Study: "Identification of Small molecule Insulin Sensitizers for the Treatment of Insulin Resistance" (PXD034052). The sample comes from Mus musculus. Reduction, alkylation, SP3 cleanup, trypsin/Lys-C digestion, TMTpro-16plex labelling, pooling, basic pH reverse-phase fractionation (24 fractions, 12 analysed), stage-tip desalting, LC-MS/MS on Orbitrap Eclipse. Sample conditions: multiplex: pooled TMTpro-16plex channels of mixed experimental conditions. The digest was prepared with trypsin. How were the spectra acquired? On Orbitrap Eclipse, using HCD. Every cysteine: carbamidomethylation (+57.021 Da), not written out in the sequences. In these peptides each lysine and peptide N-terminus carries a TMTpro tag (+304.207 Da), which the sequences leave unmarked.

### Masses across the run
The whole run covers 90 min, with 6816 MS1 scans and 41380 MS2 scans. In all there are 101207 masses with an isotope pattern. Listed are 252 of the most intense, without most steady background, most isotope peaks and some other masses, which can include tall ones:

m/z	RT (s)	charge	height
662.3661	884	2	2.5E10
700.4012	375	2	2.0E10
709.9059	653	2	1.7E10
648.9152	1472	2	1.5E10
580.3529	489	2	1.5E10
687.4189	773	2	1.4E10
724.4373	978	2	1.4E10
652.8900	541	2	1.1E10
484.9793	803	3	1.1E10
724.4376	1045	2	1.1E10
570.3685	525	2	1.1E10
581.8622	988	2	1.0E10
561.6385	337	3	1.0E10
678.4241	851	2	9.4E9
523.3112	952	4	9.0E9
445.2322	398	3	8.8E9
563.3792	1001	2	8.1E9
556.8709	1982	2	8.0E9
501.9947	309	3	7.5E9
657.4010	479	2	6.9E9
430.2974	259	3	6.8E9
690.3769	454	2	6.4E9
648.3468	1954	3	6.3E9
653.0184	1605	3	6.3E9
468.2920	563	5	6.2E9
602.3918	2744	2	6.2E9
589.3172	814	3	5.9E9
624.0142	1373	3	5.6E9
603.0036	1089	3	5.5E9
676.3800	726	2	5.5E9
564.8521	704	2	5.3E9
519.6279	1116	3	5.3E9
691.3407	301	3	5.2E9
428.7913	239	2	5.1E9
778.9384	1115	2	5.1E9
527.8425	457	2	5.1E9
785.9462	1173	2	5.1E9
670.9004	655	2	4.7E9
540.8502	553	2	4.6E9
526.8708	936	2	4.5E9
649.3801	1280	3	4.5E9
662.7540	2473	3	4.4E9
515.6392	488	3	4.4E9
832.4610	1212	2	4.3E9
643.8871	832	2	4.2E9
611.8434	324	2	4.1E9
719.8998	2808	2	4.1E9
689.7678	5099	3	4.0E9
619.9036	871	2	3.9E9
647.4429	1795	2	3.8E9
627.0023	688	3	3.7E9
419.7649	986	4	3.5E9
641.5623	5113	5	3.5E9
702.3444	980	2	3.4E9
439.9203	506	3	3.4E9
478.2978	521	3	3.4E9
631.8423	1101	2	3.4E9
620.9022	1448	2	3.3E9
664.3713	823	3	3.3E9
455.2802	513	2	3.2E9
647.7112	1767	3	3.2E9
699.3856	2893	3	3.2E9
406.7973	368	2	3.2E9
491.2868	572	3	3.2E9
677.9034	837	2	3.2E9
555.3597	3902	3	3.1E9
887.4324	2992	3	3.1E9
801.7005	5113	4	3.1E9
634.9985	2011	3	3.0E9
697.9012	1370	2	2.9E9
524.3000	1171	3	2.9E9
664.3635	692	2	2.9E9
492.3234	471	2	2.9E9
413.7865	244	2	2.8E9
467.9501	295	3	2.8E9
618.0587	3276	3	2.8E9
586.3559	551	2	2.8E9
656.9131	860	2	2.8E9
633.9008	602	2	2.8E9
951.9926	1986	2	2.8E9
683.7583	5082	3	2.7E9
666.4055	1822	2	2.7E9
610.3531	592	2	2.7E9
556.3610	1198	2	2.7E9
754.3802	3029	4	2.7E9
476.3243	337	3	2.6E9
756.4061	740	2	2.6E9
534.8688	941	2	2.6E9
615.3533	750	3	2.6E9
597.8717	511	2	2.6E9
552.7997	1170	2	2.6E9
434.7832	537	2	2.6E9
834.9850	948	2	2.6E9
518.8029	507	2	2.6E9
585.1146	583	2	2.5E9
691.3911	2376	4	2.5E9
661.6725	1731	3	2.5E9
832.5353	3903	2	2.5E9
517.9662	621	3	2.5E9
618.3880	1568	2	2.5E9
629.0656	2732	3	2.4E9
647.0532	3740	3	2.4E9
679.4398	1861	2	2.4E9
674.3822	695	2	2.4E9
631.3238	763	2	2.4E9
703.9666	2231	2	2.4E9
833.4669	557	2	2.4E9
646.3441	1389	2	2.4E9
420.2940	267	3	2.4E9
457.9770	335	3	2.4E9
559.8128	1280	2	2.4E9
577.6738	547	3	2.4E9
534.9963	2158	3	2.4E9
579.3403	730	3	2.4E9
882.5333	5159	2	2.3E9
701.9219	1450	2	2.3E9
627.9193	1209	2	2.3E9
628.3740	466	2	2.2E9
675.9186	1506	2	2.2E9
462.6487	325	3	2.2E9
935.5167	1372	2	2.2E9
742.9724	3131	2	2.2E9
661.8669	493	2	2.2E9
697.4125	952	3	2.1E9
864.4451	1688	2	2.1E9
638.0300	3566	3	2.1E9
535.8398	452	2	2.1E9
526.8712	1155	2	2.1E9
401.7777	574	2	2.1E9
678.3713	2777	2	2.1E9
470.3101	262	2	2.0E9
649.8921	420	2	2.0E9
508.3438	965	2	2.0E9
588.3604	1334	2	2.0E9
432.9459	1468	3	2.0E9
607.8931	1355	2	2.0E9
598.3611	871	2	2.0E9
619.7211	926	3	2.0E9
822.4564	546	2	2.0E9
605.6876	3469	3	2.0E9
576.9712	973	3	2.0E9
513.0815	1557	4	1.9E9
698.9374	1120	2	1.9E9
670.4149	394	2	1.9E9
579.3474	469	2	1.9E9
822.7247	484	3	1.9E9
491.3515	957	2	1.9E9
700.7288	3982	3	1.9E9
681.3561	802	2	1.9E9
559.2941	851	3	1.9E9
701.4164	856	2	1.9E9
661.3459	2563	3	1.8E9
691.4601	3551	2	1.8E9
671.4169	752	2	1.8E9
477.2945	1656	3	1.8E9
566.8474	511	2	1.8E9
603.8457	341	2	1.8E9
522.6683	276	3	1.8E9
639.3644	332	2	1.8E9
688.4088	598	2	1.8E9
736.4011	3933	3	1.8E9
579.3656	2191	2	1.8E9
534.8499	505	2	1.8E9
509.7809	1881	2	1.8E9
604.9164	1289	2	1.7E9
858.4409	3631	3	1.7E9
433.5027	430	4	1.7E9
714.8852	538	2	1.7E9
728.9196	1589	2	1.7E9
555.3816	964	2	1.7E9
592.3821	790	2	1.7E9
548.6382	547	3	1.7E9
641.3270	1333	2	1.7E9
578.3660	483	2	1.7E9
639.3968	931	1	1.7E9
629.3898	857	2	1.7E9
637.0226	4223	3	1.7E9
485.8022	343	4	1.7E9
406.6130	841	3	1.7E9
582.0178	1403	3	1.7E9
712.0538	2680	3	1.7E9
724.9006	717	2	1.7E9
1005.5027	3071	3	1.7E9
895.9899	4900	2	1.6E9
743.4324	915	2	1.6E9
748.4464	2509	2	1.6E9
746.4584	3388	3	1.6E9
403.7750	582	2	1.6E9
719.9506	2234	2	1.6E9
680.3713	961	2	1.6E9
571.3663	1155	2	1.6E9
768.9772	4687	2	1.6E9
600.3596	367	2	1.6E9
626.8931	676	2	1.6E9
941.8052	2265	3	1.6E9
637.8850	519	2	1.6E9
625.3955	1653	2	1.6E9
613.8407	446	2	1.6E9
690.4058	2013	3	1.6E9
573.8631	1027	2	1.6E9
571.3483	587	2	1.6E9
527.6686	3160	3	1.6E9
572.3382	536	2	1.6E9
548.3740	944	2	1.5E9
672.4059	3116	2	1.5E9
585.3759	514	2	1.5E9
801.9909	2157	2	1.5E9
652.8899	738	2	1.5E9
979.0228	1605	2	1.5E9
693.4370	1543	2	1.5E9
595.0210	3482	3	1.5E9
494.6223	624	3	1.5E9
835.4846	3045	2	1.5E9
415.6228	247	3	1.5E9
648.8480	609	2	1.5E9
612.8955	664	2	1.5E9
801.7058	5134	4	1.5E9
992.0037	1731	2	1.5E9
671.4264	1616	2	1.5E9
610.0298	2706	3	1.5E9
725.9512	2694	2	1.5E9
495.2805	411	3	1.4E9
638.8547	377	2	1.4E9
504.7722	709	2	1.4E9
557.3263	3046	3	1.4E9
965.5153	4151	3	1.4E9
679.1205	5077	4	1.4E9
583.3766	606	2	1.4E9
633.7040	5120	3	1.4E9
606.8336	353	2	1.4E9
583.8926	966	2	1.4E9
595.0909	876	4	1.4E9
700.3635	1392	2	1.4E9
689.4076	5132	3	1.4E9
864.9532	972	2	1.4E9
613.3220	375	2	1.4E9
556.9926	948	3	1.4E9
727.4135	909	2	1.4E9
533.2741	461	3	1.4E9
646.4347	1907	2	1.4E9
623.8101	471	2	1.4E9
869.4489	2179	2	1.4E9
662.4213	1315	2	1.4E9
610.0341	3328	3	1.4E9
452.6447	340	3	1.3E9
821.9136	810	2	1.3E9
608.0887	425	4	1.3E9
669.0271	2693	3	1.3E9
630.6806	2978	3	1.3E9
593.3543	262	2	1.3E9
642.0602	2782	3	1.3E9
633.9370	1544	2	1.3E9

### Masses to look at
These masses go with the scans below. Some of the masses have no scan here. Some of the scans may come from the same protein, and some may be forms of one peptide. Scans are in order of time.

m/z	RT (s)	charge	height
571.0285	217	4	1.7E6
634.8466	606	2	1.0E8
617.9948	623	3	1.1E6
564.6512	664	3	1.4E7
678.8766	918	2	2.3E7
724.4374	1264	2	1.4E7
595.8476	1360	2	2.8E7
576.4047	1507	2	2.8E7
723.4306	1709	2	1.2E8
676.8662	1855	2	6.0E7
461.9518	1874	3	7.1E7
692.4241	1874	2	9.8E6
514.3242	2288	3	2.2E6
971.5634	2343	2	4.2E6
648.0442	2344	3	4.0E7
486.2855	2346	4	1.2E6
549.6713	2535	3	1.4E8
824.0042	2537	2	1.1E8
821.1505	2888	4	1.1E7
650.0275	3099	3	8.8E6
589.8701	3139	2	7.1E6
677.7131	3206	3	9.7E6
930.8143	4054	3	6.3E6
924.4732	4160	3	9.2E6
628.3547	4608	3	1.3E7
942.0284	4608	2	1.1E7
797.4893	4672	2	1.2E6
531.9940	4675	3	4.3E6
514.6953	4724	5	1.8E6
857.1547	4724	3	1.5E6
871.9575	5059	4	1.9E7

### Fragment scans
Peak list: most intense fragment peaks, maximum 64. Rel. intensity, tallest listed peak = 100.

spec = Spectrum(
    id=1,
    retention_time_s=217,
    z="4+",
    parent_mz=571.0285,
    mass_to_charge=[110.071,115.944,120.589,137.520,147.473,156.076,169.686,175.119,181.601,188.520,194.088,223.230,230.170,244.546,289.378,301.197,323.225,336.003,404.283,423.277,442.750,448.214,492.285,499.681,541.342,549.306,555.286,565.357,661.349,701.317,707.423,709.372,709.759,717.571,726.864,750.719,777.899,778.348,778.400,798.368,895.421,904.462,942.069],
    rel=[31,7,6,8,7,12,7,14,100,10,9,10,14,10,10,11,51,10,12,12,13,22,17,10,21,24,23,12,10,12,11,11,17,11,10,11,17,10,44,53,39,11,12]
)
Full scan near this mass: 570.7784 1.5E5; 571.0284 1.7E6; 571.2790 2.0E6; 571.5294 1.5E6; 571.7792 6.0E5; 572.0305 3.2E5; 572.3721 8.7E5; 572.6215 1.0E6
Ion assignments: imm. H at 110.071; y1+ at 175.119; b1+ at 404.283; b6++ at 442.750; y8++ at 448.214; b7++ at 492.285; b2+ at 541.342; b8++ at 549.306; y6+ at 701.317; y14++ at 778.348; y7+ at 798.368; y8+ at 895.421
Best hit: VHQGTGVNECPPCAHSAR (near certain)
From: Collagen alpha-1(XVI) chain (Col16a1, Q8BLX7)

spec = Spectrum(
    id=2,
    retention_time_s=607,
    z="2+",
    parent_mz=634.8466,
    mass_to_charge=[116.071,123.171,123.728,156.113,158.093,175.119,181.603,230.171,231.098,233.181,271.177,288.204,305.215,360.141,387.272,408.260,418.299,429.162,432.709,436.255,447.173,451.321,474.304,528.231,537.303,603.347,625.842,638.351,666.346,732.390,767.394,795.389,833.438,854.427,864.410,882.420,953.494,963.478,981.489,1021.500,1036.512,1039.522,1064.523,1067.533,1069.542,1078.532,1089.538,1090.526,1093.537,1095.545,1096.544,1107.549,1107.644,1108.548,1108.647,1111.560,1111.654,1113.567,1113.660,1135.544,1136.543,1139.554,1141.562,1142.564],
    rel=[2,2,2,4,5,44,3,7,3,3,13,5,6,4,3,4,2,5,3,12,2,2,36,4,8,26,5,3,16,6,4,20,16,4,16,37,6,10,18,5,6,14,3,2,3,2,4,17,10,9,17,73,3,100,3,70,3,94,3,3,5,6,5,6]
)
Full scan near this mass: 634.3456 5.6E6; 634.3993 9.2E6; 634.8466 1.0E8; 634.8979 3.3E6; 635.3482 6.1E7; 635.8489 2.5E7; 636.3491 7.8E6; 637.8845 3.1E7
Ion assignments: y1-NH3+ at 158.093; y1+ at 175.119; y2-NH3+ at 271.177; y2+ at 288.204; cleaved tag at 305.215; int TEE at 360.141; y3+ at 387.272; a1+ at 408.260; b1+ at 436.255; int TEES at 447.173; y4+ at 474.304; b2+ at 537.303; y5+ at 603.347; precursor-H2O++ at 625.842; a3+ at 638.351; b3+ at 666.346; y6+ at 732.390; a4+ at 767.394; b4+ at 795.389; y7+ at 833.438; a5+ at 854.427; b5-H2O+ at 864.410; b5+ at 882.420; a6+ at 953.494; b6-H2O+ at 963.478; b6+ at 981.489
Best hit: MTEESVIR (near certain)
From: Ethylmalonyl-CoA decarboxylase (Echdc1, Q9D9V3)

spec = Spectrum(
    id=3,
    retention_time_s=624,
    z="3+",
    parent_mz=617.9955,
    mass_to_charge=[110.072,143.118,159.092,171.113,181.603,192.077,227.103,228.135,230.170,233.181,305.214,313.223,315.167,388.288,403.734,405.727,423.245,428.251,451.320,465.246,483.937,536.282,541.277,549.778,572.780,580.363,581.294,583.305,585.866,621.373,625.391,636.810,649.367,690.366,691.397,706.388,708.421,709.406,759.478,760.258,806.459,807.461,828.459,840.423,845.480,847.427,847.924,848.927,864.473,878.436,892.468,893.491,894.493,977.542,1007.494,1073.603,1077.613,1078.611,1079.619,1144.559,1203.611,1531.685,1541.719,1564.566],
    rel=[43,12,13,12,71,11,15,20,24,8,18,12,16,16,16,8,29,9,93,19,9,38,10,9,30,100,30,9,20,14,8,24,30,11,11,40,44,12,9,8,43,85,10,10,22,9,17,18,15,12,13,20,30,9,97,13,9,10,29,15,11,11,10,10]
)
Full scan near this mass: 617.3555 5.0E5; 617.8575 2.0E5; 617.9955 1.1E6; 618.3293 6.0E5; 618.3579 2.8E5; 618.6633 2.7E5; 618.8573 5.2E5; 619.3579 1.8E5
Ion assignments: imm. H at 110.072; int LG-CO at 143.118; imm. W at 159.092; int LG at 171.113; cleaved tag at 305.214; y4++ at 423.245; y1+ at 451.320; b1+ at 465.246; b2+ at 536.282; b7++ at 572.780; y2+ at 580.363; a3+ at 621.373; b8++ at 636.810; b3+ at 649.367; y3-NH3+ at 691.397; b4+ at 706.388; y3+ at 708.421; y4-NH3+ at 828.459; y4+ at 845.480; a5+ at 864.473; b5+ at 892.468; b6+ at 1007.494; b7+ at 1144.559; y7+ at 1203.611
Best hit: CALGWDHQEK (near certain)
From: Src substrate cortactin (Cttn, Q60598)

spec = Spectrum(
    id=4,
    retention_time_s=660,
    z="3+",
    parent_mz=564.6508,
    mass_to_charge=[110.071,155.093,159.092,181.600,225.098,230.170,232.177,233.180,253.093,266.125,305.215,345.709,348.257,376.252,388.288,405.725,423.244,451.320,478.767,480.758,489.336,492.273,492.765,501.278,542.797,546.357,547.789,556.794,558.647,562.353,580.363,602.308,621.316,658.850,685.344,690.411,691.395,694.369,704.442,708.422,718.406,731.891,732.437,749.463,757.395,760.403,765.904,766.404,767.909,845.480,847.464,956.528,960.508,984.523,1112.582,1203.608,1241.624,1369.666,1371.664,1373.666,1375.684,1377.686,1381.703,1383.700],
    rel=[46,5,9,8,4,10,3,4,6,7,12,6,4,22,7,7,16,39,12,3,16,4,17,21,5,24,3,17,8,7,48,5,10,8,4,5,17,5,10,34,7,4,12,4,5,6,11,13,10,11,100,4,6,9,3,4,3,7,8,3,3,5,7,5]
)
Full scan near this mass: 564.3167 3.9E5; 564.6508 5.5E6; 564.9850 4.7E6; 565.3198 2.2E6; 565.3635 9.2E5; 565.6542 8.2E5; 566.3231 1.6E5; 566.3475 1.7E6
Compared with scan 3, this peptide measures about 160.03 Da lighter. The peaks in common include scan 3's y1+, y2+, y3+, y4+, y4++ and y7+. Moved by the same mass: scan 3's b2+ to 376.252 (b1+ here), b3+ to 489.336 (b2+ here), b4+ to 546.357 (b3+ here), b5+ to 732.437 (b4+ here), b6+ to 847.464 (b5+ here).
Ion assignments: imm. H at 110.071; imm. W at 159.092; int DH-CO at 225.098; int DH at 253.093; int HQ at 266.125; cleaved tag at 305.215; y3-H2O++ at 345.709; a1+ at 348.257; b1+ at 376.252; y4++ at 423.244; y1+ at 451.320; y5++ at 480.758; b2+ at 489.336; b6++ at 492.765; b3+ at 546.357; b7-H2O++ at 547.789; b7++ at 556.794; precursor-H2O+++ at 558.647; y2-H2O+ at 562.353; y2+ at 580.363; y7++ at 602.308; b8++ at 621.316; y8++ at 658.850; y3-H2O+ at 690.411; y3-NH3+ at 691.395; a4+ at 704.442; y3+ at 708.422; b4+ at 732.437; y4+ at 845.480; b5+ at 847.464; a6+ at 956.528; y5+ at 960.508; b6+ at 984.523; b7+ at 1112.582; y7+ at 1203.608; b8+ at 1241.624
Best hit: ALGWDHQEK (near certain)
From: Src substrate cortactin (Cttn, Q60598)

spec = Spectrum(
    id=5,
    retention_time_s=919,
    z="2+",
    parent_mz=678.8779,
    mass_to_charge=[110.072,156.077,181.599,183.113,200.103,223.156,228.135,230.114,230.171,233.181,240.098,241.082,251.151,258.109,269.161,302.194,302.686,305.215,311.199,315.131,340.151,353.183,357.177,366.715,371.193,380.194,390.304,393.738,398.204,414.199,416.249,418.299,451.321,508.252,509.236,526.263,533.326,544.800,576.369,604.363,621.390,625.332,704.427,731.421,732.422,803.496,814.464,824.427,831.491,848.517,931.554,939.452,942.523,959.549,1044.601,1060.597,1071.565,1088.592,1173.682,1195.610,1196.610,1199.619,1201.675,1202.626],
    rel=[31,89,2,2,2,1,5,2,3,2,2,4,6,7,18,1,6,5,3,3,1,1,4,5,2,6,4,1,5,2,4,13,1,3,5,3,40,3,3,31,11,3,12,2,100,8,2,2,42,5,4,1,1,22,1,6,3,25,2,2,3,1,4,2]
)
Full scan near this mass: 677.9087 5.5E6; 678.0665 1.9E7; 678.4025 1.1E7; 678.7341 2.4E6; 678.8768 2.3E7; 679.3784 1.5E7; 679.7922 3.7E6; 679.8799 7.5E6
Ion assignments: imm. H at 110.072; y1+ at 156.077; int AQ at 200.103; int QV at 228.135; int QE-CO at 230.114; int QE-H2O at 240.098; y2-H2O+ at 251.151; int QE at 258.109; y2+ at 269.161; cleaved tag at 305.215; int DAQ at 315.131; int QEL-H2O at 353.183; int VQE at 357.177; int QEL at 371.193; y3-H2O+ at 380.194; a1+ at 390.304; y3+ at 398.204; int DAQV at 414.199; b1+ at 418.299; y4-H2O+ at 508.252; y4-NH3+ at 509.236; y4+ at 526.263; b2+ at 533.326; a3+ at 576.369; b3+ at 604.363; y5+ at 625.332; a4+ at 704.427; b4+ at 732.422; a5+ at 803.496; b5-NH3+ at 814.464; y7+ at 824.427; b5+ at 831.491; a6+ at 931.554; y8+ at 939.452; b6-NH3+ at 942.523; b6+ at 959.549; a7+ at 1060.597; b7-NH3+ at 1071.565; b7+ at 1088.592; a8+ at 1173.682; b8+ at 1201.675
Best hit: LDAQVQELH (near certain)
From: Myosin-10 (Myh10, Q61879)

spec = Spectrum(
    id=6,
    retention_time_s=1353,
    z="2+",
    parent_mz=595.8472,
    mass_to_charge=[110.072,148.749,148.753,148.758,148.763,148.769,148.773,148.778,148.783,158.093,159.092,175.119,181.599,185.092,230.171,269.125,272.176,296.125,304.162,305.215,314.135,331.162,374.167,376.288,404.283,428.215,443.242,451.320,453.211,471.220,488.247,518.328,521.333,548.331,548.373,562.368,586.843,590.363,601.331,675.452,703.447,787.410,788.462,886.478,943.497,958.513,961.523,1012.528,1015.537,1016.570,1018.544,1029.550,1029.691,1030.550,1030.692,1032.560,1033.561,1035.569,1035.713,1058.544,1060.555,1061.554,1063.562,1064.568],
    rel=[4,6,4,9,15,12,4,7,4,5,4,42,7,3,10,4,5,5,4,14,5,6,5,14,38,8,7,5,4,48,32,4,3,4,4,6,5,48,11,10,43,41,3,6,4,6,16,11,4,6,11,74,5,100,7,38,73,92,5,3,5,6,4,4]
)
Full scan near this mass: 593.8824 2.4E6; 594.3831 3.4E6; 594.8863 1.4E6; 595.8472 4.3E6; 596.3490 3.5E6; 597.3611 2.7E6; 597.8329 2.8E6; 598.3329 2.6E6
Ion assignments: y1-NH3+ at 158.093; imm. W at 159.092; y1+ at 175.119; int PSE-H2O at 296.125; y2+ at 304.162; cleaved tag at 305.215; int PSE at 314.135; y3-NH3+ at 374.167; a1+ at 376.288; b1+ at 404.283; y4-NH3+ at 471.220; y4+ at 488.247; a2+ at 562.368; precursor-H2O++ at 586.843; b2+ at 590.363; y5+ at 601.331; a3+ at 675.452; b3+ at 703.447; y6+ at 787.410; b6+ at 1016.570
Best hit: VWIPSER (very likely)
From: Myosin-10 (Myh10, Q61879)

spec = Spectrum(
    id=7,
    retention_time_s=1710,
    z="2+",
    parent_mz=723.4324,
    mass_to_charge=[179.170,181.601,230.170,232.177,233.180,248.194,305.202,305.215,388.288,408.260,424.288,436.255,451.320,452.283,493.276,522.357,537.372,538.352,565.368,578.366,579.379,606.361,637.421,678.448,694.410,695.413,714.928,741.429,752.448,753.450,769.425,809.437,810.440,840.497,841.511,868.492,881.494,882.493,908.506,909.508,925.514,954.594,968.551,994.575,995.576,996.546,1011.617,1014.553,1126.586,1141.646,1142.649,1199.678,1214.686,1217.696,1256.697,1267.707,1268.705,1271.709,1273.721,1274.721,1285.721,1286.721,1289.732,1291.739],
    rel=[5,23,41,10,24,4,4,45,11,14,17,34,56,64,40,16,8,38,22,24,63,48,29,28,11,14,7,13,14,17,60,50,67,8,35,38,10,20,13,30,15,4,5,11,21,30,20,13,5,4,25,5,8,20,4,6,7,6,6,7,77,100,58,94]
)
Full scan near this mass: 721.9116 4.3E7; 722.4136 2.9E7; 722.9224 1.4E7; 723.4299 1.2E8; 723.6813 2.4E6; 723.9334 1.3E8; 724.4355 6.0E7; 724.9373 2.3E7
Ion assignments: cleaved tag at 305.215; a1+ at 424.288; y1+ at 451.320; b1+ at 452.283; a2+ at 537.372; y2+ at 538.352; b2+ at 565.368; y3+ at 637.421; b3+ at 694.410; y4+ at 752.448; b4+ at 809.437; y5+ at 881.494; b5+ at 908.506; y6+ at 994.575
Best hit: FIEDVSK (near certain)
From: Argininosuccinate synthase (Ass1, P16460)

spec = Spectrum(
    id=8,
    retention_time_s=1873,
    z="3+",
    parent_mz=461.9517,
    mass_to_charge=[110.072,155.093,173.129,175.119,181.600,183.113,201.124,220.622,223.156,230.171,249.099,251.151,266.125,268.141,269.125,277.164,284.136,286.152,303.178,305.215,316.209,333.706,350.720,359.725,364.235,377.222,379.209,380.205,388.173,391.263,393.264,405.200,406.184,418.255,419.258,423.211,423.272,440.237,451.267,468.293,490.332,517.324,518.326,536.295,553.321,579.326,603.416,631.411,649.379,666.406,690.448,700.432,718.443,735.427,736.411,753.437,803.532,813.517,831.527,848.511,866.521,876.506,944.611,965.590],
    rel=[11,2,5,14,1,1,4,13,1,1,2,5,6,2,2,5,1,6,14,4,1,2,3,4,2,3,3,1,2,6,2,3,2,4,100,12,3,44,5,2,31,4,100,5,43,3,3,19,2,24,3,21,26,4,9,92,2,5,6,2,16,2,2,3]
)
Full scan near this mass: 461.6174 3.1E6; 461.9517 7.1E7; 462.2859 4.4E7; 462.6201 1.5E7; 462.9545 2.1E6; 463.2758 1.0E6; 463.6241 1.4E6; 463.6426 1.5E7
Ion assignments: imm. H at 110.072; int LS-CO at 173.129; y1+ at 175.119; int LS-H2O at 183.113; int LS at 201.124; y3++ at 220.622; int LH-CO at 223.156; int LH at 251.151; int HQ at 266.125; y4++ at 277.164; y2-NH3+ at 286.152; y2+ at 303.178; cleaved tag at 305.215; y5++ at 333.706; int LLH at 364.235; y6++ at 377.222; int LHQ at 379.209; a1+ at 391.263; b1+ at 419.258; y3-NH3+ at 423.211; y3+ at 440.237; int SLLH at 451.267; a2+ at 490.332; b2+ at 518.326; y4-NH3+ at 536.295; y4+ at 553.321; a3+ at 603.416; b3+ at 631.411; y5-NH3+ at 649.379; y5+ at 666.406; a4+ at 690.448; b4-H2O+ at 700.432; b4+ at 718.443; y6-H2O+ at 735.427; y6-NH3+ at 736.411; y6+ at 753.437; a5+ at 803.532; b5-H2O+ at 813.517; b5+ at 831.527; y7-H2O+ at 848.511; y7+ at 866.521; b6+ at 944.611; y8+ at 965.590
Best hit: NVLSLLHQR (near certain)
From: Peroxisomal membrane protein PMP34 (Slc25a17, O70579)

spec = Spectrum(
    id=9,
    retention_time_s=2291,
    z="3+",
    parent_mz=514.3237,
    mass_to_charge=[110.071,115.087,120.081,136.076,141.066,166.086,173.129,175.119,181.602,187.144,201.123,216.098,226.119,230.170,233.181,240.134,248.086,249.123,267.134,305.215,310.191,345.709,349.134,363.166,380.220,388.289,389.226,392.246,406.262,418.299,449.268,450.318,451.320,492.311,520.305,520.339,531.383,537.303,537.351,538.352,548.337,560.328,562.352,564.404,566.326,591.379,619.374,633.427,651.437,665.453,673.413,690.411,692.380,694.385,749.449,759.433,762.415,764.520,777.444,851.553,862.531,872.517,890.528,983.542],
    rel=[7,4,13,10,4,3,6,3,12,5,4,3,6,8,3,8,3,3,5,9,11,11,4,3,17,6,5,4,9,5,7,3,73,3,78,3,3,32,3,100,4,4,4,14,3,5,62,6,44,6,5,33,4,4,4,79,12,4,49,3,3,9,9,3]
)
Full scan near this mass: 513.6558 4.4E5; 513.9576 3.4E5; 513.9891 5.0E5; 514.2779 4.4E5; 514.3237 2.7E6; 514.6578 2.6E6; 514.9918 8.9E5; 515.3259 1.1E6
Ion assignments: int SL-CO at 173.129; int SL at 201.123; cleaved tag at 305.215; b1+ at 392.246; b2+ at 449.268; y1+ at 451.320; a3+ at 492.311; b3+ at 520.305; y2-H2O+ at 520.339; y2+ at 538.352; a4+ at 591.379; b4+ at 619.374; y3-H2O+ at 633.427; y3+ at 651.437; b5+ at 690.411; a6+ at 749.449; b6-H2O+ at 759.433; y4+ at 764.520; b6+ at 777.444; y5+ at 851.553; a7+ at 862.531; b7-H2O+ at 872.517; b7+ at 890.528
Best hit: SGAVASLLSK (near certain)
From: CXXC-type zinc finger protein 5 (Cxxc5, Q91WA4)

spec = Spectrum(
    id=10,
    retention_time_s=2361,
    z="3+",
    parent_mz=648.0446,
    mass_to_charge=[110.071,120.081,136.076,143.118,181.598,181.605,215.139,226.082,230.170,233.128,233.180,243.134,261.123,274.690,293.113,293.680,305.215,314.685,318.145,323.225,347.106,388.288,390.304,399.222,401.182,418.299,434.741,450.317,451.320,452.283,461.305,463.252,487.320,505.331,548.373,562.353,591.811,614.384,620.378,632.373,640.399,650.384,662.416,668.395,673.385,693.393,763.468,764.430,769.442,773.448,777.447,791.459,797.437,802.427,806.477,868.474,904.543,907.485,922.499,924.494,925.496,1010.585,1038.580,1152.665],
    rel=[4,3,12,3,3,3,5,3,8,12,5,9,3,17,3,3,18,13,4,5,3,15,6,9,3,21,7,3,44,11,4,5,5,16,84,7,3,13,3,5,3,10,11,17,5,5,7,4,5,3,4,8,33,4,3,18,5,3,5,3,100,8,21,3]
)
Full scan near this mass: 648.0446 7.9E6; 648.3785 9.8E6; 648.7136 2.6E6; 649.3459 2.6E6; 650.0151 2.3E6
Ion assignments: imm. Y at 136.076; int LE-CO at 215.139; int LE at 243.134; y2++ at 274.690; int YE at 293.113; cleaved tag at 305.215; a1+ at 390.304; b1+ at 418.299; y1+ at 451.320; b2-H2O+ at 487.320; b2+ at 505.331; y2+ at 548.373; a3+ at 640.399; b3-H2O+ at 650.384; y3+ at 662.416; b3+ at 668.395; a4+ at 769.442; y4-H2O+ at 773.448; y4+ at 791.459; b4+ at 797.437; b5+ at 868.474; y5+ at 904.543; b6-H2O+ at 907.485; b6+ at 925.496; a7+ at 1010.585; b7+ at 1038.580
Best hit: ISYEAGILENPK (near certain)
From: Argininosuccinate synthase (Ass1, P16460)

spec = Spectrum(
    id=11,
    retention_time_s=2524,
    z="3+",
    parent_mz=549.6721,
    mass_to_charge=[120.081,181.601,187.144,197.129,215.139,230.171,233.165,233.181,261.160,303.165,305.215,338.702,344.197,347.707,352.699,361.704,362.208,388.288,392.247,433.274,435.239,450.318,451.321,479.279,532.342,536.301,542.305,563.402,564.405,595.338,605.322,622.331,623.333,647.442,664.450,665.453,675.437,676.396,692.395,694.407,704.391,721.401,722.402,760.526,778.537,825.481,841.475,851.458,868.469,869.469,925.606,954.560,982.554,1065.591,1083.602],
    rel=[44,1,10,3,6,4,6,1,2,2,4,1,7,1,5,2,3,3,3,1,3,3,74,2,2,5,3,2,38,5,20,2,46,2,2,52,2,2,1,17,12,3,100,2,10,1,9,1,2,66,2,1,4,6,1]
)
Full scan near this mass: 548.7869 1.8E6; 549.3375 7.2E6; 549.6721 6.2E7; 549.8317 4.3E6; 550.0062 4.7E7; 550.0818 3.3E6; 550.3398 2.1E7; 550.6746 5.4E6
Ion assignments: imm. F at 120.081; int IT-CO at 187.144; int IT-H2O at 197.129; int IT at 215.139; int FI-CO at 233.165; int FI at 261.160; cleaved tag at 305.215; int FIT-H2O at 344.197; int FIT at 362.208; b1+ at 392.247; y1+ at 451.321; b2+ at 479.279; b3+ at 536.301; y2+ at 564.405; a4+ at 595.338; b4-H2O+ at 605.322; b4+ at 623.333; y3-H2O+ at 647.442; y3+ at 665.453; a5+ at 694.407; b5-H2O+ at 704.391; b5+ at 722.402; y4-H2O+ at 760.526; y4+ at 778.537; a6+ at 841.475; b6-H2O+ at 851.458; b6+ at 869.469; y5+ at 925.606; a7+ at 954.560; b7+ at 982.554; b8-H2O+ at 1065.591; b8+ at 1083.602
Best hit: SSGSVFITLK (near certain)
From: Signal recognition particle 14 kDa protein (Srp14, P16254)

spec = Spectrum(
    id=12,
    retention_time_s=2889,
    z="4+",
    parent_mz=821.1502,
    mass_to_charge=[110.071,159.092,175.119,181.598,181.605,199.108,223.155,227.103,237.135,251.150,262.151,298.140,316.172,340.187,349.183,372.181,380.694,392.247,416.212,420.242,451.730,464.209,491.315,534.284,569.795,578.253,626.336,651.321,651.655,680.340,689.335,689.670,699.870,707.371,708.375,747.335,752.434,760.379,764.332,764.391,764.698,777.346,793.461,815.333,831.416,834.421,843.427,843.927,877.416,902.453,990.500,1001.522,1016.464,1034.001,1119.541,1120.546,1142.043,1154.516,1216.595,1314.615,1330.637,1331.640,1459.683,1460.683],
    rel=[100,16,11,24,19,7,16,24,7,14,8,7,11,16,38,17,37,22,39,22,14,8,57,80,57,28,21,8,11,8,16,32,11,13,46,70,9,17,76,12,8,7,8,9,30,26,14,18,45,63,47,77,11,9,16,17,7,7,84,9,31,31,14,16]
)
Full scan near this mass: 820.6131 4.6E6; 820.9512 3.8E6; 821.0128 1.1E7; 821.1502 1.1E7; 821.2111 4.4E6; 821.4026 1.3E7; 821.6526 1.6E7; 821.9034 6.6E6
Ion assignments: imm. H at 110.071; imm. W at 159.092; y1+ at 175.119; int PE-CO at 199.108; int HI-CO at 223.155; int PE at 227.103; int VH at 237.135; int HI at 251.150; y2+ at 262.151; int PEA at 298.140; int PEL at 340.187; y3+ at 349.183; a1+ at 392.247; b1+ at 420.242; y4+ at 464.209; b2+ at 534.284; b8++ at 569.795; y5+ at 578.253; b9++ at 626.336; b15+++ at 651.321; b15+++ isotope at 651.655; b16+++ at 689.335; b16+++ isotope at 689.670; b10++ at 699.870; b4+ at 760.379; y6+ at 764.332; b11++ at 764.391; b18+++ at 764.698; b5+ at 831.416; b13-H2O++ at 834.421; b13++ at 843.427; b13++ isotope at 843.927; y7+ at 877.416; b6+ at 902.453; y8+ at 990.500; b7+ at 1001.522; y9+ at 1119.541; y9+ isotope at 1120.546; y10+ at 1216.595; y11+ at 1330.637; y11+ isotope at 1331.640; y12+ at 1459.683; y12+ isotope at 1460.683
Best hit: DNPEAAVHIFEGTHENPELIWNDSSR (near certain)
From: DnaJ heat shock protein family (Hsp40) member C13 (Dnajc13, D4AFX7)

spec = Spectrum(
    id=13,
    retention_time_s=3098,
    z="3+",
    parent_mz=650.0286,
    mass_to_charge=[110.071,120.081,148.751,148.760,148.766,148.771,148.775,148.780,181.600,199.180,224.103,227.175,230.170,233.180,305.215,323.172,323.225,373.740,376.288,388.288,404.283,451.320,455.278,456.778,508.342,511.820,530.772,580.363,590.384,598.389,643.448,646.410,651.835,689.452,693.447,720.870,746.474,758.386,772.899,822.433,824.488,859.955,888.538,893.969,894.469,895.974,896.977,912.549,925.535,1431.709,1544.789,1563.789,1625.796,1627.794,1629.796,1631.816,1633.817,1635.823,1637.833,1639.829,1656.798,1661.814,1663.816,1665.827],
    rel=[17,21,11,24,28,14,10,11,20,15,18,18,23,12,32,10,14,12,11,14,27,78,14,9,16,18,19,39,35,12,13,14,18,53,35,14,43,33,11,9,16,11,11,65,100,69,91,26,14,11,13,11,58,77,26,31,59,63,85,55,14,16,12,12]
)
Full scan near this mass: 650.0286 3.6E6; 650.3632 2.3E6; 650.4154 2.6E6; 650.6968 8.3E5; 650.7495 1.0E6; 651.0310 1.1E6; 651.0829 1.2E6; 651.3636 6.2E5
Ion assignments: cleaved tag at 305.215; a1+ at 376.288; b1+ at 404.283; y1+ at 451.320; y2+ at 508.342; y6++ at 530.772; b3+ at 646.410; y8++ at 651.835; y10++ at 772.899; b5+ at 888.538; y9+ at 1431.709; y10+ at 1544.789
Best hit: VIELENWTEGK with a sodium ion in place of a proton (+21.982 Da); the site is not settled (long shot)
From: Ethylmalonyl-CoA decarboxylase (Echdc1, Q9D9V3), if the peptide is right

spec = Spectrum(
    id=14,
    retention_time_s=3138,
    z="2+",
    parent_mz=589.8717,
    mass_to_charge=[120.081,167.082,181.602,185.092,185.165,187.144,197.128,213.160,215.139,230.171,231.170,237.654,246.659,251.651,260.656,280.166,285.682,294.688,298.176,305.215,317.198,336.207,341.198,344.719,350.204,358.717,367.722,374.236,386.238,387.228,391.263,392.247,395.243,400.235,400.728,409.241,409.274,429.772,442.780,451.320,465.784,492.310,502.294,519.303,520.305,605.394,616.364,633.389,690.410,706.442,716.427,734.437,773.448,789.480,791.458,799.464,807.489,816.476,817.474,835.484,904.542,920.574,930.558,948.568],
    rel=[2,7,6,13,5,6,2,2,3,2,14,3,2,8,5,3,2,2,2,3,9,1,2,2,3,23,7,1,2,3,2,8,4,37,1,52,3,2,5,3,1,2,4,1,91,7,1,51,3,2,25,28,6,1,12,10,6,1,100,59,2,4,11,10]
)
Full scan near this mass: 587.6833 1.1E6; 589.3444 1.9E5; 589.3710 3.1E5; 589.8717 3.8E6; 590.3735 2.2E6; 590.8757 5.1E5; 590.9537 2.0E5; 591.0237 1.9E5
Ion assignments: int LT-CO at 187.144; int LT-H2O at 197.128; y2-H2O+ at 213.160; int LT at 215.139; y2+ at 231.170; cleaved tag at 305.215; b1+ at 392.247; a2+ at 492.310; b2-H2O+ at 502.294; b2+ at 520.305; a3+ at 605.394; b3-NH3+ at 616.364; b3+ at 633.389; a4+ at 706.442; b4-H2O+ at 716.427; b4+ at 734.437; a5+ at 807.489; b5-H2O+ at 817.474; b5+ at 835.484; a6+ at 920.574; b6-H2O+ at 930.558; b6+ at 948.568
Best hit: SQLTTIVL (near certain)
From: Putative divalent cation/proton antiporter TMEM165 (Tmem165, P52875)

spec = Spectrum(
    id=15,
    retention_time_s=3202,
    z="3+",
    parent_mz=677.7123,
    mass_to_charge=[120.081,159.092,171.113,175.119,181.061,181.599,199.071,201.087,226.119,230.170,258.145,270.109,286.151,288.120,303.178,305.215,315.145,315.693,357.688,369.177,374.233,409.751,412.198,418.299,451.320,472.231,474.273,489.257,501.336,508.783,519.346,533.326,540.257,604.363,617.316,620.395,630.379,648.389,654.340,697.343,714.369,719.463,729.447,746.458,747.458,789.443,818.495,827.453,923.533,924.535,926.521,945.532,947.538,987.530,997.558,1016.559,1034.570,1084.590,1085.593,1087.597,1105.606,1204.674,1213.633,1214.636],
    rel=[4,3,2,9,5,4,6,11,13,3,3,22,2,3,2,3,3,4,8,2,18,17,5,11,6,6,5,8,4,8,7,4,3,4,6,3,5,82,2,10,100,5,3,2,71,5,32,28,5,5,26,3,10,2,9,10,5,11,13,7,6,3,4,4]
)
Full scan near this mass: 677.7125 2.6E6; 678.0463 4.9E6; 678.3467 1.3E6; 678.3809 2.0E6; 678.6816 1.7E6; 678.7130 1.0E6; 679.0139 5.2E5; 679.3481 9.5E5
Ion assignments: imm. W at 159.092; int VA at 171.113; y1+ at 175.119; int AE at 201.087; int PQ at 226.119; int SAV at 258.145; int AES-H2O at 270.109; y2-NH3+ at 286.151; int AES at 288.120; y2+ at 303.178; cleaved tag at 305.215; int QW at 315.145; y5++ at 357.688; int PQW at 412.198; b1+ at 418.299; y3-NH3+ at 472.231; y3+ at 489.257; b2-H2O+ at 501.336; b2+ at 519.346; int PQWQ at 540.257; y4+ at 617.316; a3+ at 620.395; b3-H2O+ at 630.379; b3+ at 648.389; y5-NH3+ at 697.343; y5+ at 714.369; a4+ at 719.463; b4-H2O+ at 729.447; b4+ at 747.458; b5+ at 818.495; y6+ at 827.453; y7+ at 926.521; b6+ at 947.538; y8+ at 997.558; b7-H2O+ at 1016.559; b7+ at 1034.570; y9+ at 1084.590; y9+ isotope at 1085.593; b8-H2O+ at 1087.597; b8+ at 1105.606; b9+ at 1204.674; y10+ at 1213.633; y10+ isotope at 1214.636
Best hit: LTEVAESAVIPQWQR (near certain)
From: Alanine--tRNA ligase, mitochondrial (Aars2, Q14CH7)

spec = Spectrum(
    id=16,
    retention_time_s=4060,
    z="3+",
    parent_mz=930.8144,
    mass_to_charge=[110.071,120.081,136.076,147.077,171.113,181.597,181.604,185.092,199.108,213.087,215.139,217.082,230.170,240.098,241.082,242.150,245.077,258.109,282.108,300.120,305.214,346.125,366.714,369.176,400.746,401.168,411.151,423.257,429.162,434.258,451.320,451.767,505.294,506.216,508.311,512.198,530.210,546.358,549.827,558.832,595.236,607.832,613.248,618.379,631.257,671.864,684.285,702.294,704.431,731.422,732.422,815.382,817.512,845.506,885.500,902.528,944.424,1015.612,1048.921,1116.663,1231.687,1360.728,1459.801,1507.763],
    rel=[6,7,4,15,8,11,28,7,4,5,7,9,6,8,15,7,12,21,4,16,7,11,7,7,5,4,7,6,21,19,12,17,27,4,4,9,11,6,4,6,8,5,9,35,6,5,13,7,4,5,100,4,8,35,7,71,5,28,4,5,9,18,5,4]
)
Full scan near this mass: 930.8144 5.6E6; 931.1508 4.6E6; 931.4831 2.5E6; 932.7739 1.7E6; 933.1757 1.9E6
Ion assignments: y1+ at 147.077; int IG at 171.113; int PS at 185.092; int LT at 215.139; int TD at 217.082; int LQ at 242.150; int DE at 245.077; y2-H2O+ at 258.109; int PSD-H2O at 282.108; int PSD at 300.120; cleaved tag at 305.214; int TDE at 346.125; int PSDE at 429.162; b1+ at 434.258; b2+ at 505.294; int PSDET at 530.210; b3+ at 618.379; int PSDETT at 631.257; a4+ at 704.431; b4+ at 732.422; a5+ at 817.512; b5+ at 845.506; b6-NH3+ at 885.500; b6+ at 902.528; b7+ at 1015.612; b8+ at 1116.663; b9+ at 1231.687; b10+ at 1360.728; b11+ at 1459.801
Best hit: EALNIGLTDEVLQPSDETTALEQ (near certain)
From: Ethylmalonyl-CoA decarboxylase (Echdc1, Q9D9V3)

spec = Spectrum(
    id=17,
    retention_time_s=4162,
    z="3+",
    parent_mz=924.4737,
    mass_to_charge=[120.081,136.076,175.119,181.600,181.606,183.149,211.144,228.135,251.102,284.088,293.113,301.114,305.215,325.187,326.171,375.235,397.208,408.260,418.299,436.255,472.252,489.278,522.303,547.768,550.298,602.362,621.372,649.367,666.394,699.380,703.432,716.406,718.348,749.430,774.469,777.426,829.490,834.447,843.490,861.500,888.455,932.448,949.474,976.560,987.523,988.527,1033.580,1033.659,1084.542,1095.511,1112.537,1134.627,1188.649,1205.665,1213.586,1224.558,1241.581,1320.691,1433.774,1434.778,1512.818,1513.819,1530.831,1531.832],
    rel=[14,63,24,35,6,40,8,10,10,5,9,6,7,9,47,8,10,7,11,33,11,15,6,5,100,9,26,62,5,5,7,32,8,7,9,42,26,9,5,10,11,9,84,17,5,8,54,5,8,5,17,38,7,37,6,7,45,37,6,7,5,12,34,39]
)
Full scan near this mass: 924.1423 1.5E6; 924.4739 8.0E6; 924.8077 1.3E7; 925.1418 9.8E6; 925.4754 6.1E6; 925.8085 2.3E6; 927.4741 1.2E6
Ion assignments: imm. F at 120.081; imm. Y at 136.076; y1+ at 175.119; int PI-CO at 183.149; int PI at 211.144; int VQ at 228.135; int YE at 293.113; int QGD at 301.114; cleaved tag at 305.215; int PID at 326.171; y3+ at 375.235; int PIDA at 397.208; a1+ at 408.260; b1+ at 436.255; y4-NH3+ at 472.252; y4+ at 489.278; a2+ at 522.303; b2+ at 550.298; y5+ at 602.362; a3+ at 621.372; b3+ at 649.367; y6-NH3+ at 699.380; y6+ at 716.406; a4+ at 749.430; b4+ at 777.426; y7+ at 829.490; b5+ at 834.447; b6-NH3+ at 932.448; b6+ at 949.474; y8+ at 976.560; y9+ at 1033.580; a7+ at 1084.542; b7-NH3+ at 1095.511; b7+ at 1112.537; y10+ at 1134.627; y11-NH3+ at 1188.649; y11+ at 1205.665; a8+ at 1213.586; b8-NH3+ at 1224.558; b8+ at 1241.581; y12+ at 1320.691; y13+ at 1433.774; y13+ isotope at 1434.778; y14-H2O+ at 1512.818; y14+ at 1530.831; y14+ isotope at 1531.832
Best hit: MNVQGDYEPIDATGFININSLR (near certain)
From: Argininosuccinate synthase (Ass1, P16460)

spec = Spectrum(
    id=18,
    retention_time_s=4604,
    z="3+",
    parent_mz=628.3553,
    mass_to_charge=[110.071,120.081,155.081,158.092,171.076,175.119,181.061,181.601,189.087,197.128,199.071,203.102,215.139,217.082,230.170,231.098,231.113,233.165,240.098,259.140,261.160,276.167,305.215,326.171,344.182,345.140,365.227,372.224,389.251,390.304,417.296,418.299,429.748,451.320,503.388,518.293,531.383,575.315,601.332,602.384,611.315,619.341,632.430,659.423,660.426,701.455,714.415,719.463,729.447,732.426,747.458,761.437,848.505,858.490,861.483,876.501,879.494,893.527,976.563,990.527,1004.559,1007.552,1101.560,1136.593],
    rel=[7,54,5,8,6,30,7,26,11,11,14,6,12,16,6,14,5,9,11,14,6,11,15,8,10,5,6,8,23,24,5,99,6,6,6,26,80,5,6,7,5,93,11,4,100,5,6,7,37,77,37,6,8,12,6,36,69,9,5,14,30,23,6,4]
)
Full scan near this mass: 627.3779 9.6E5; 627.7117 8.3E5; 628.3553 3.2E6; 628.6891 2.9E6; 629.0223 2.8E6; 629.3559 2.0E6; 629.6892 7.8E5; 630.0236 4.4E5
Ion assignments: imm. F at 120.081; y1-NH3+ at 158.092; y1+ at 175.119; int ES-CO at 189.087; int LT-H2O at 197.128; int ES-H2O at 199.071; int TE-CO at 203.102; int LT at 215.139; int ES at 217.082; int TE at 231.098; int FL-CO at 233.165; y2-NH3+ at 259.140; int FL at 261.160; y2+ at 276.167; cleaved tag at 305.215; int LTE-H2O at 326.171; int LTE at 344.182; int SEQ at 345.140; y3-NH3+ at 372.224; y3+ at 389.251; a1+ at 390.304; b1+ at 418.299; a2+ at 503.388; y4+ at 518.293; b2+ at 531.383; y5-H2O+ at 601.332; y5+ at 619.341; a3+ at 632.430; b3+ at 660.426; y6-H2O+ at 714.415; a4+ at 719.463; b4-H2O+ at 729.447; y6+ at 732.426; b4+ at 747.458; a5+ at 848.505; b5-H2O+ at 858.490; y7-H2O+ at 861.483; b5+ at 876.501; y7+ at 879.494; a6+ at 976.563; y8-NH3+ at 990.527; b6+ at 1004.559; y8+ at 1007.552; y9+ at 1136.593
Best hit: LLESEQFLTELTR (near certain)
From: Signal recognition particle 14 kDa protein (Srp14, P16254)

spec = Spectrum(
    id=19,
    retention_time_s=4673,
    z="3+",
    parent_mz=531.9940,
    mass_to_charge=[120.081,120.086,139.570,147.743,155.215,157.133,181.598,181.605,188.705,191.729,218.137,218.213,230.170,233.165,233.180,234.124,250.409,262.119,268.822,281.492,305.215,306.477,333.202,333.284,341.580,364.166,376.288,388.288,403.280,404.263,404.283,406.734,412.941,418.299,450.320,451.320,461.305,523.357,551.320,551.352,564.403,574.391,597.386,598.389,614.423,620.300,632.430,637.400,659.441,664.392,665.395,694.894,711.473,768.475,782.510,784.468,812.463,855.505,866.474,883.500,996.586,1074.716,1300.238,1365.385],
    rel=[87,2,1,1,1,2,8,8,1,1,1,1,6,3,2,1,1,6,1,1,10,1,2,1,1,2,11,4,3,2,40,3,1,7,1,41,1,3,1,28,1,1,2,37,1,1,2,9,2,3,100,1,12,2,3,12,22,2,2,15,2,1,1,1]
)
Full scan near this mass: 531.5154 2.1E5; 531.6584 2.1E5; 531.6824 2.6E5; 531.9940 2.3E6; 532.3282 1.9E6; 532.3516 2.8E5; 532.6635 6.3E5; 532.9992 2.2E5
Ion assignments: imm. F at 120.081; int FN-CO at 234.124; int FN at 262.119; cleaved tag at 305.215; a1+ at 376.288; b1+ at 404.283; y1+ at 451.320; a2+ at 523.357; b2+ at 551.352; y2+ at 598.389; a3+ at 637.400; b3+ at 665.395; y3+ at 711.473; y4+ at 782.510; a4+ at 784.468; b4+ at 812.463; a5+ at 855.505; b5-NH3+ at 866.474; b5+ at 883.500; b6+ at 996.586
Best hit: VFNFALFK (near certain)
From: Monocarboxylate transporter 10 (Slc16a10, Q3U9N9)

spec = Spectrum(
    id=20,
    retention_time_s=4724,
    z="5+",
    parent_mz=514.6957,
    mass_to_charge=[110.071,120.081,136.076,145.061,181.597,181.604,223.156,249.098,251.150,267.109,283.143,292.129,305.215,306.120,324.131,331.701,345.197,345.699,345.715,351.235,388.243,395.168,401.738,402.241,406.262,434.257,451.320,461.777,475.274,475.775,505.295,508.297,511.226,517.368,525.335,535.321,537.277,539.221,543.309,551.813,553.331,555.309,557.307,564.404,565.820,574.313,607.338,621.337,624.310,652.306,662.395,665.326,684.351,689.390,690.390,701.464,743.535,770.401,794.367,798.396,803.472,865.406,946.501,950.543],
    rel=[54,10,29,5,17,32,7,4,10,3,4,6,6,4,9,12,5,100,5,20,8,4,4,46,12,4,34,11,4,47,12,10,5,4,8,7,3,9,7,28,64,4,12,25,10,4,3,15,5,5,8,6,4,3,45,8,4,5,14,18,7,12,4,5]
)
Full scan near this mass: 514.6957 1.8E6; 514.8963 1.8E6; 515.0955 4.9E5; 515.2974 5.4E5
Ion assignments: imm. H at 110.071; imm. F at 120.081; imm. Y at 136.076; int SG at 145.061; int HI-CO at 223.156; int EH-H2O at 249.098; int HI at 251.150; int EH at 267.109; int YQ at 292.129; cleaved tag at 305.215; int GEH-H2O at 306.120; int GEH at 324.131; b3++ at 345.699; y3++ at 351.235; int AGEH at 395.168; b4++ at 402.241; b1+ at 406.262; y1+ at 451.320; b5++ at 475.775; y7++ at 508.297; a2+ at 525.335; b2-H2O+ at 535.321; y8++ at 551.813; b2+ at 553.331; b6++ at 557.307; y2+ at 564.404; b7++ at 621.337; a3+ at 662.395; b3+ at 690.390; y3+ at 701.464; b4+ at 803.472; b5+ at 950.543
Best hit: TFHIFYQLLSGAGEHLK (near certain)
From: Myosin-10 (Myh10, Q61879)

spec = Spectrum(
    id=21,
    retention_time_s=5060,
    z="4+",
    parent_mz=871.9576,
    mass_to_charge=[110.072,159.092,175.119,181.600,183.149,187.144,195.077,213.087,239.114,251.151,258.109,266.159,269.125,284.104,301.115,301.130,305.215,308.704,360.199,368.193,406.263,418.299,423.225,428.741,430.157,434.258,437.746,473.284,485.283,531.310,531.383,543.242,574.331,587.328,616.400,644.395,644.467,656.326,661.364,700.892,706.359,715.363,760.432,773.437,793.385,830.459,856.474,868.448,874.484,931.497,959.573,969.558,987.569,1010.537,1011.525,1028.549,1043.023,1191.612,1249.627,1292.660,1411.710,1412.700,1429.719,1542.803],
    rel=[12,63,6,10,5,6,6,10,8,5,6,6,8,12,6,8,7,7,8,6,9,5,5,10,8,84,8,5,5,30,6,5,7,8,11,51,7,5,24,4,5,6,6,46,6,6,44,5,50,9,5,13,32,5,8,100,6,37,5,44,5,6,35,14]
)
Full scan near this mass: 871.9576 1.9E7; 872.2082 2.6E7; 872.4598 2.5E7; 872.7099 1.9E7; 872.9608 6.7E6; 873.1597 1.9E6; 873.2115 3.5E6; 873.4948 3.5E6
Ion assignments: imm. H at 110.072; imm. W at 159.092; y1+ at 175.119; int HT at 239.114; int LH at 251.151; int QE at 258.109; int PGN at 269.125; int GDQ at 301.115; int WN at 301.130; cleaved tag at 305.215; y3+ at 360.199; int PGNV at 368.193; a1+ at 406.263; int GDQE at 430.157; b1+ at 434.258; y8++ at 437.746; y4+ at 473.284; b2+ at 531.310; y5+ at 574.331; a3+ at 616.400; b3+ at 644.395; y6+ at 661.364; y13-H2O++ at 706.359; y13++ at 715.363; y7+ at 760.432; b4+ at 773.437; b5-H2O+ at 856.474; b5+ at 874.484; y9+ at 931.497; a6+ at 959.573; b6-H2O+ at 969.558; b6+ at 987.569; y10-H2O+ at 1010.537; y10-NH3+ at 1011.525; y10+ at 1028.549; y19++ at 1043.023; y11+ at 1191.612; y22++ at 1249.627; y12+ at 1292.660; y13-H2O+ at 1411.710; y13+ at 1429.719; y14+ at 1542.803
Best hit: EPIETLWNLGDQELLHTYPGNVSTIQGR (near certain)
From: DNA polymerase subunit gamma-2 (Polg2, Q9QZM2)

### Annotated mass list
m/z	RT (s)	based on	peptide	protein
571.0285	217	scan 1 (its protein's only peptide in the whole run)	VHQGTGVNECPPCAHSAR	Col16a1 (rests on one peptide)
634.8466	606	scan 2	MTEESVIR	Echdc1
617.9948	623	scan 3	CALGWDHQEK	Cttn
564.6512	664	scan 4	ALGWDHQEK	Cttn
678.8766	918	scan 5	LDAQVQELH	Myh10
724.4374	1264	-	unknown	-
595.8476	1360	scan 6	VWIPSER	Myh10
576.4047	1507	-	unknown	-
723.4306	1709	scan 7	FIEDVSK	Ass1
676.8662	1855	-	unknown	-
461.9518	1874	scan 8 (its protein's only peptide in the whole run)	NVLSLLHQR	Slc25a17 (rests on one peptide)
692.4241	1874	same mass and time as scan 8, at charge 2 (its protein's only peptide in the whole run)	NVLSLLHQR	Slc25a17 (rests on one peptide)
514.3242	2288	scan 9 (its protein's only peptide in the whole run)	SGAVASLLSK	Cxxc5 (rests on one peptide)
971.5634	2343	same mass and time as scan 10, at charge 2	ISYEAGILENPK	Ass1
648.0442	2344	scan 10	ISYEAGILENPK	Ass1
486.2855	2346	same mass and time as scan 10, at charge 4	ISYEAGILENPK	Ass1
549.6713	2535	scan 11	SSGSVFITLK	Srp14
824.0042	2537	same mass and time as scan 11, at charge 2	SSGSVFITLK	Srp14
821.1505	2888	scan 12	DNPEAAVHIFEGTHENPELIWNDSSR	Dnajc13
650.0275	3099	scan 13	VIELENWTEGK with a sodium ion in place of a proton (+21.982 Da) (unlocalised) (only a guess)	Echdc1, if the peptide is right
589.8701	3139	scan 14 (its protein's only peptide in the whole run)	SQLTTIVL	Tmem165 (rests on one peptide)
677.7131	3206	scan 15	LTEVAESAVIPQWQR	Aars2
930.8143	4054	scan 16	EALNIGLTDEVLQPSDETTALEQ	Echdc1
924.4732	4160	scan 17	MNVQGDYEPIDATGFININSLR	Ass1
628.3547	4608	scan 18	LLESEQFLTELTR	Srp14
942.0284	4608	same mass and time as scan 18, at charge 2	LLESEQFLTELTR	Srp14
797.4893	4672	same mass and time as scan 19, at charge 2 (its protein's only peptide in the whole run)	VFNFALFK	Slc16a10 (rests on one peptide)
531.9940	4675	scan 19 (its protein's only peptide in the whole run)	VFNFALFK	Slc16a10 (rests on one peptide)
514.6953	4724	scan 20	TFHIFYQLLSGAGEHLK	Myh10
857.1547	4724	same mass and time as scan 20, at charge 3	TFHIFYQLLSGAGEHLK	Myh10
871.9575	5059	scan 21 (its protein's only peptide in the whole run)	EPIETLWNLGDQELLHTYPGNVSTIQGR	Polg2 (rests on one peptide)

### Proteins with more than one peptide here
- Scans 2 and 16: 2 peptides of Ethylmalonyl-CoA decarboxylase (Echdc1, Q9D9V3). These scans cover residues 189-196 and 237-259 of its 322 residues. Scan 13 may belong here too.
- Scans 3 and 4: 2 peptides of Src substrate cortactin (Cttn, Q60598). These scans cover residues 246-255 of its 546 residues.
- Scans 5, 6 and 20: 3 peptides of Myosin-10 (Myh10, Q61879). These scans cover residues 36-42, 280-296 and 1257-1265 of its 1976 residues.
- Scans 7, 10 and 17: 3 peptides of Argininosuccinate synthase (Ass1, P16460). These scans cover residues 60-66, 188-199 and 377-398 of its 412 residues.
- Scans 11 and 18: 2 peptides of Signal recognition particle 14 kDa protein (Srp14, P16254). These scans cover residues 3-15 and 22-31 of its 110 residues.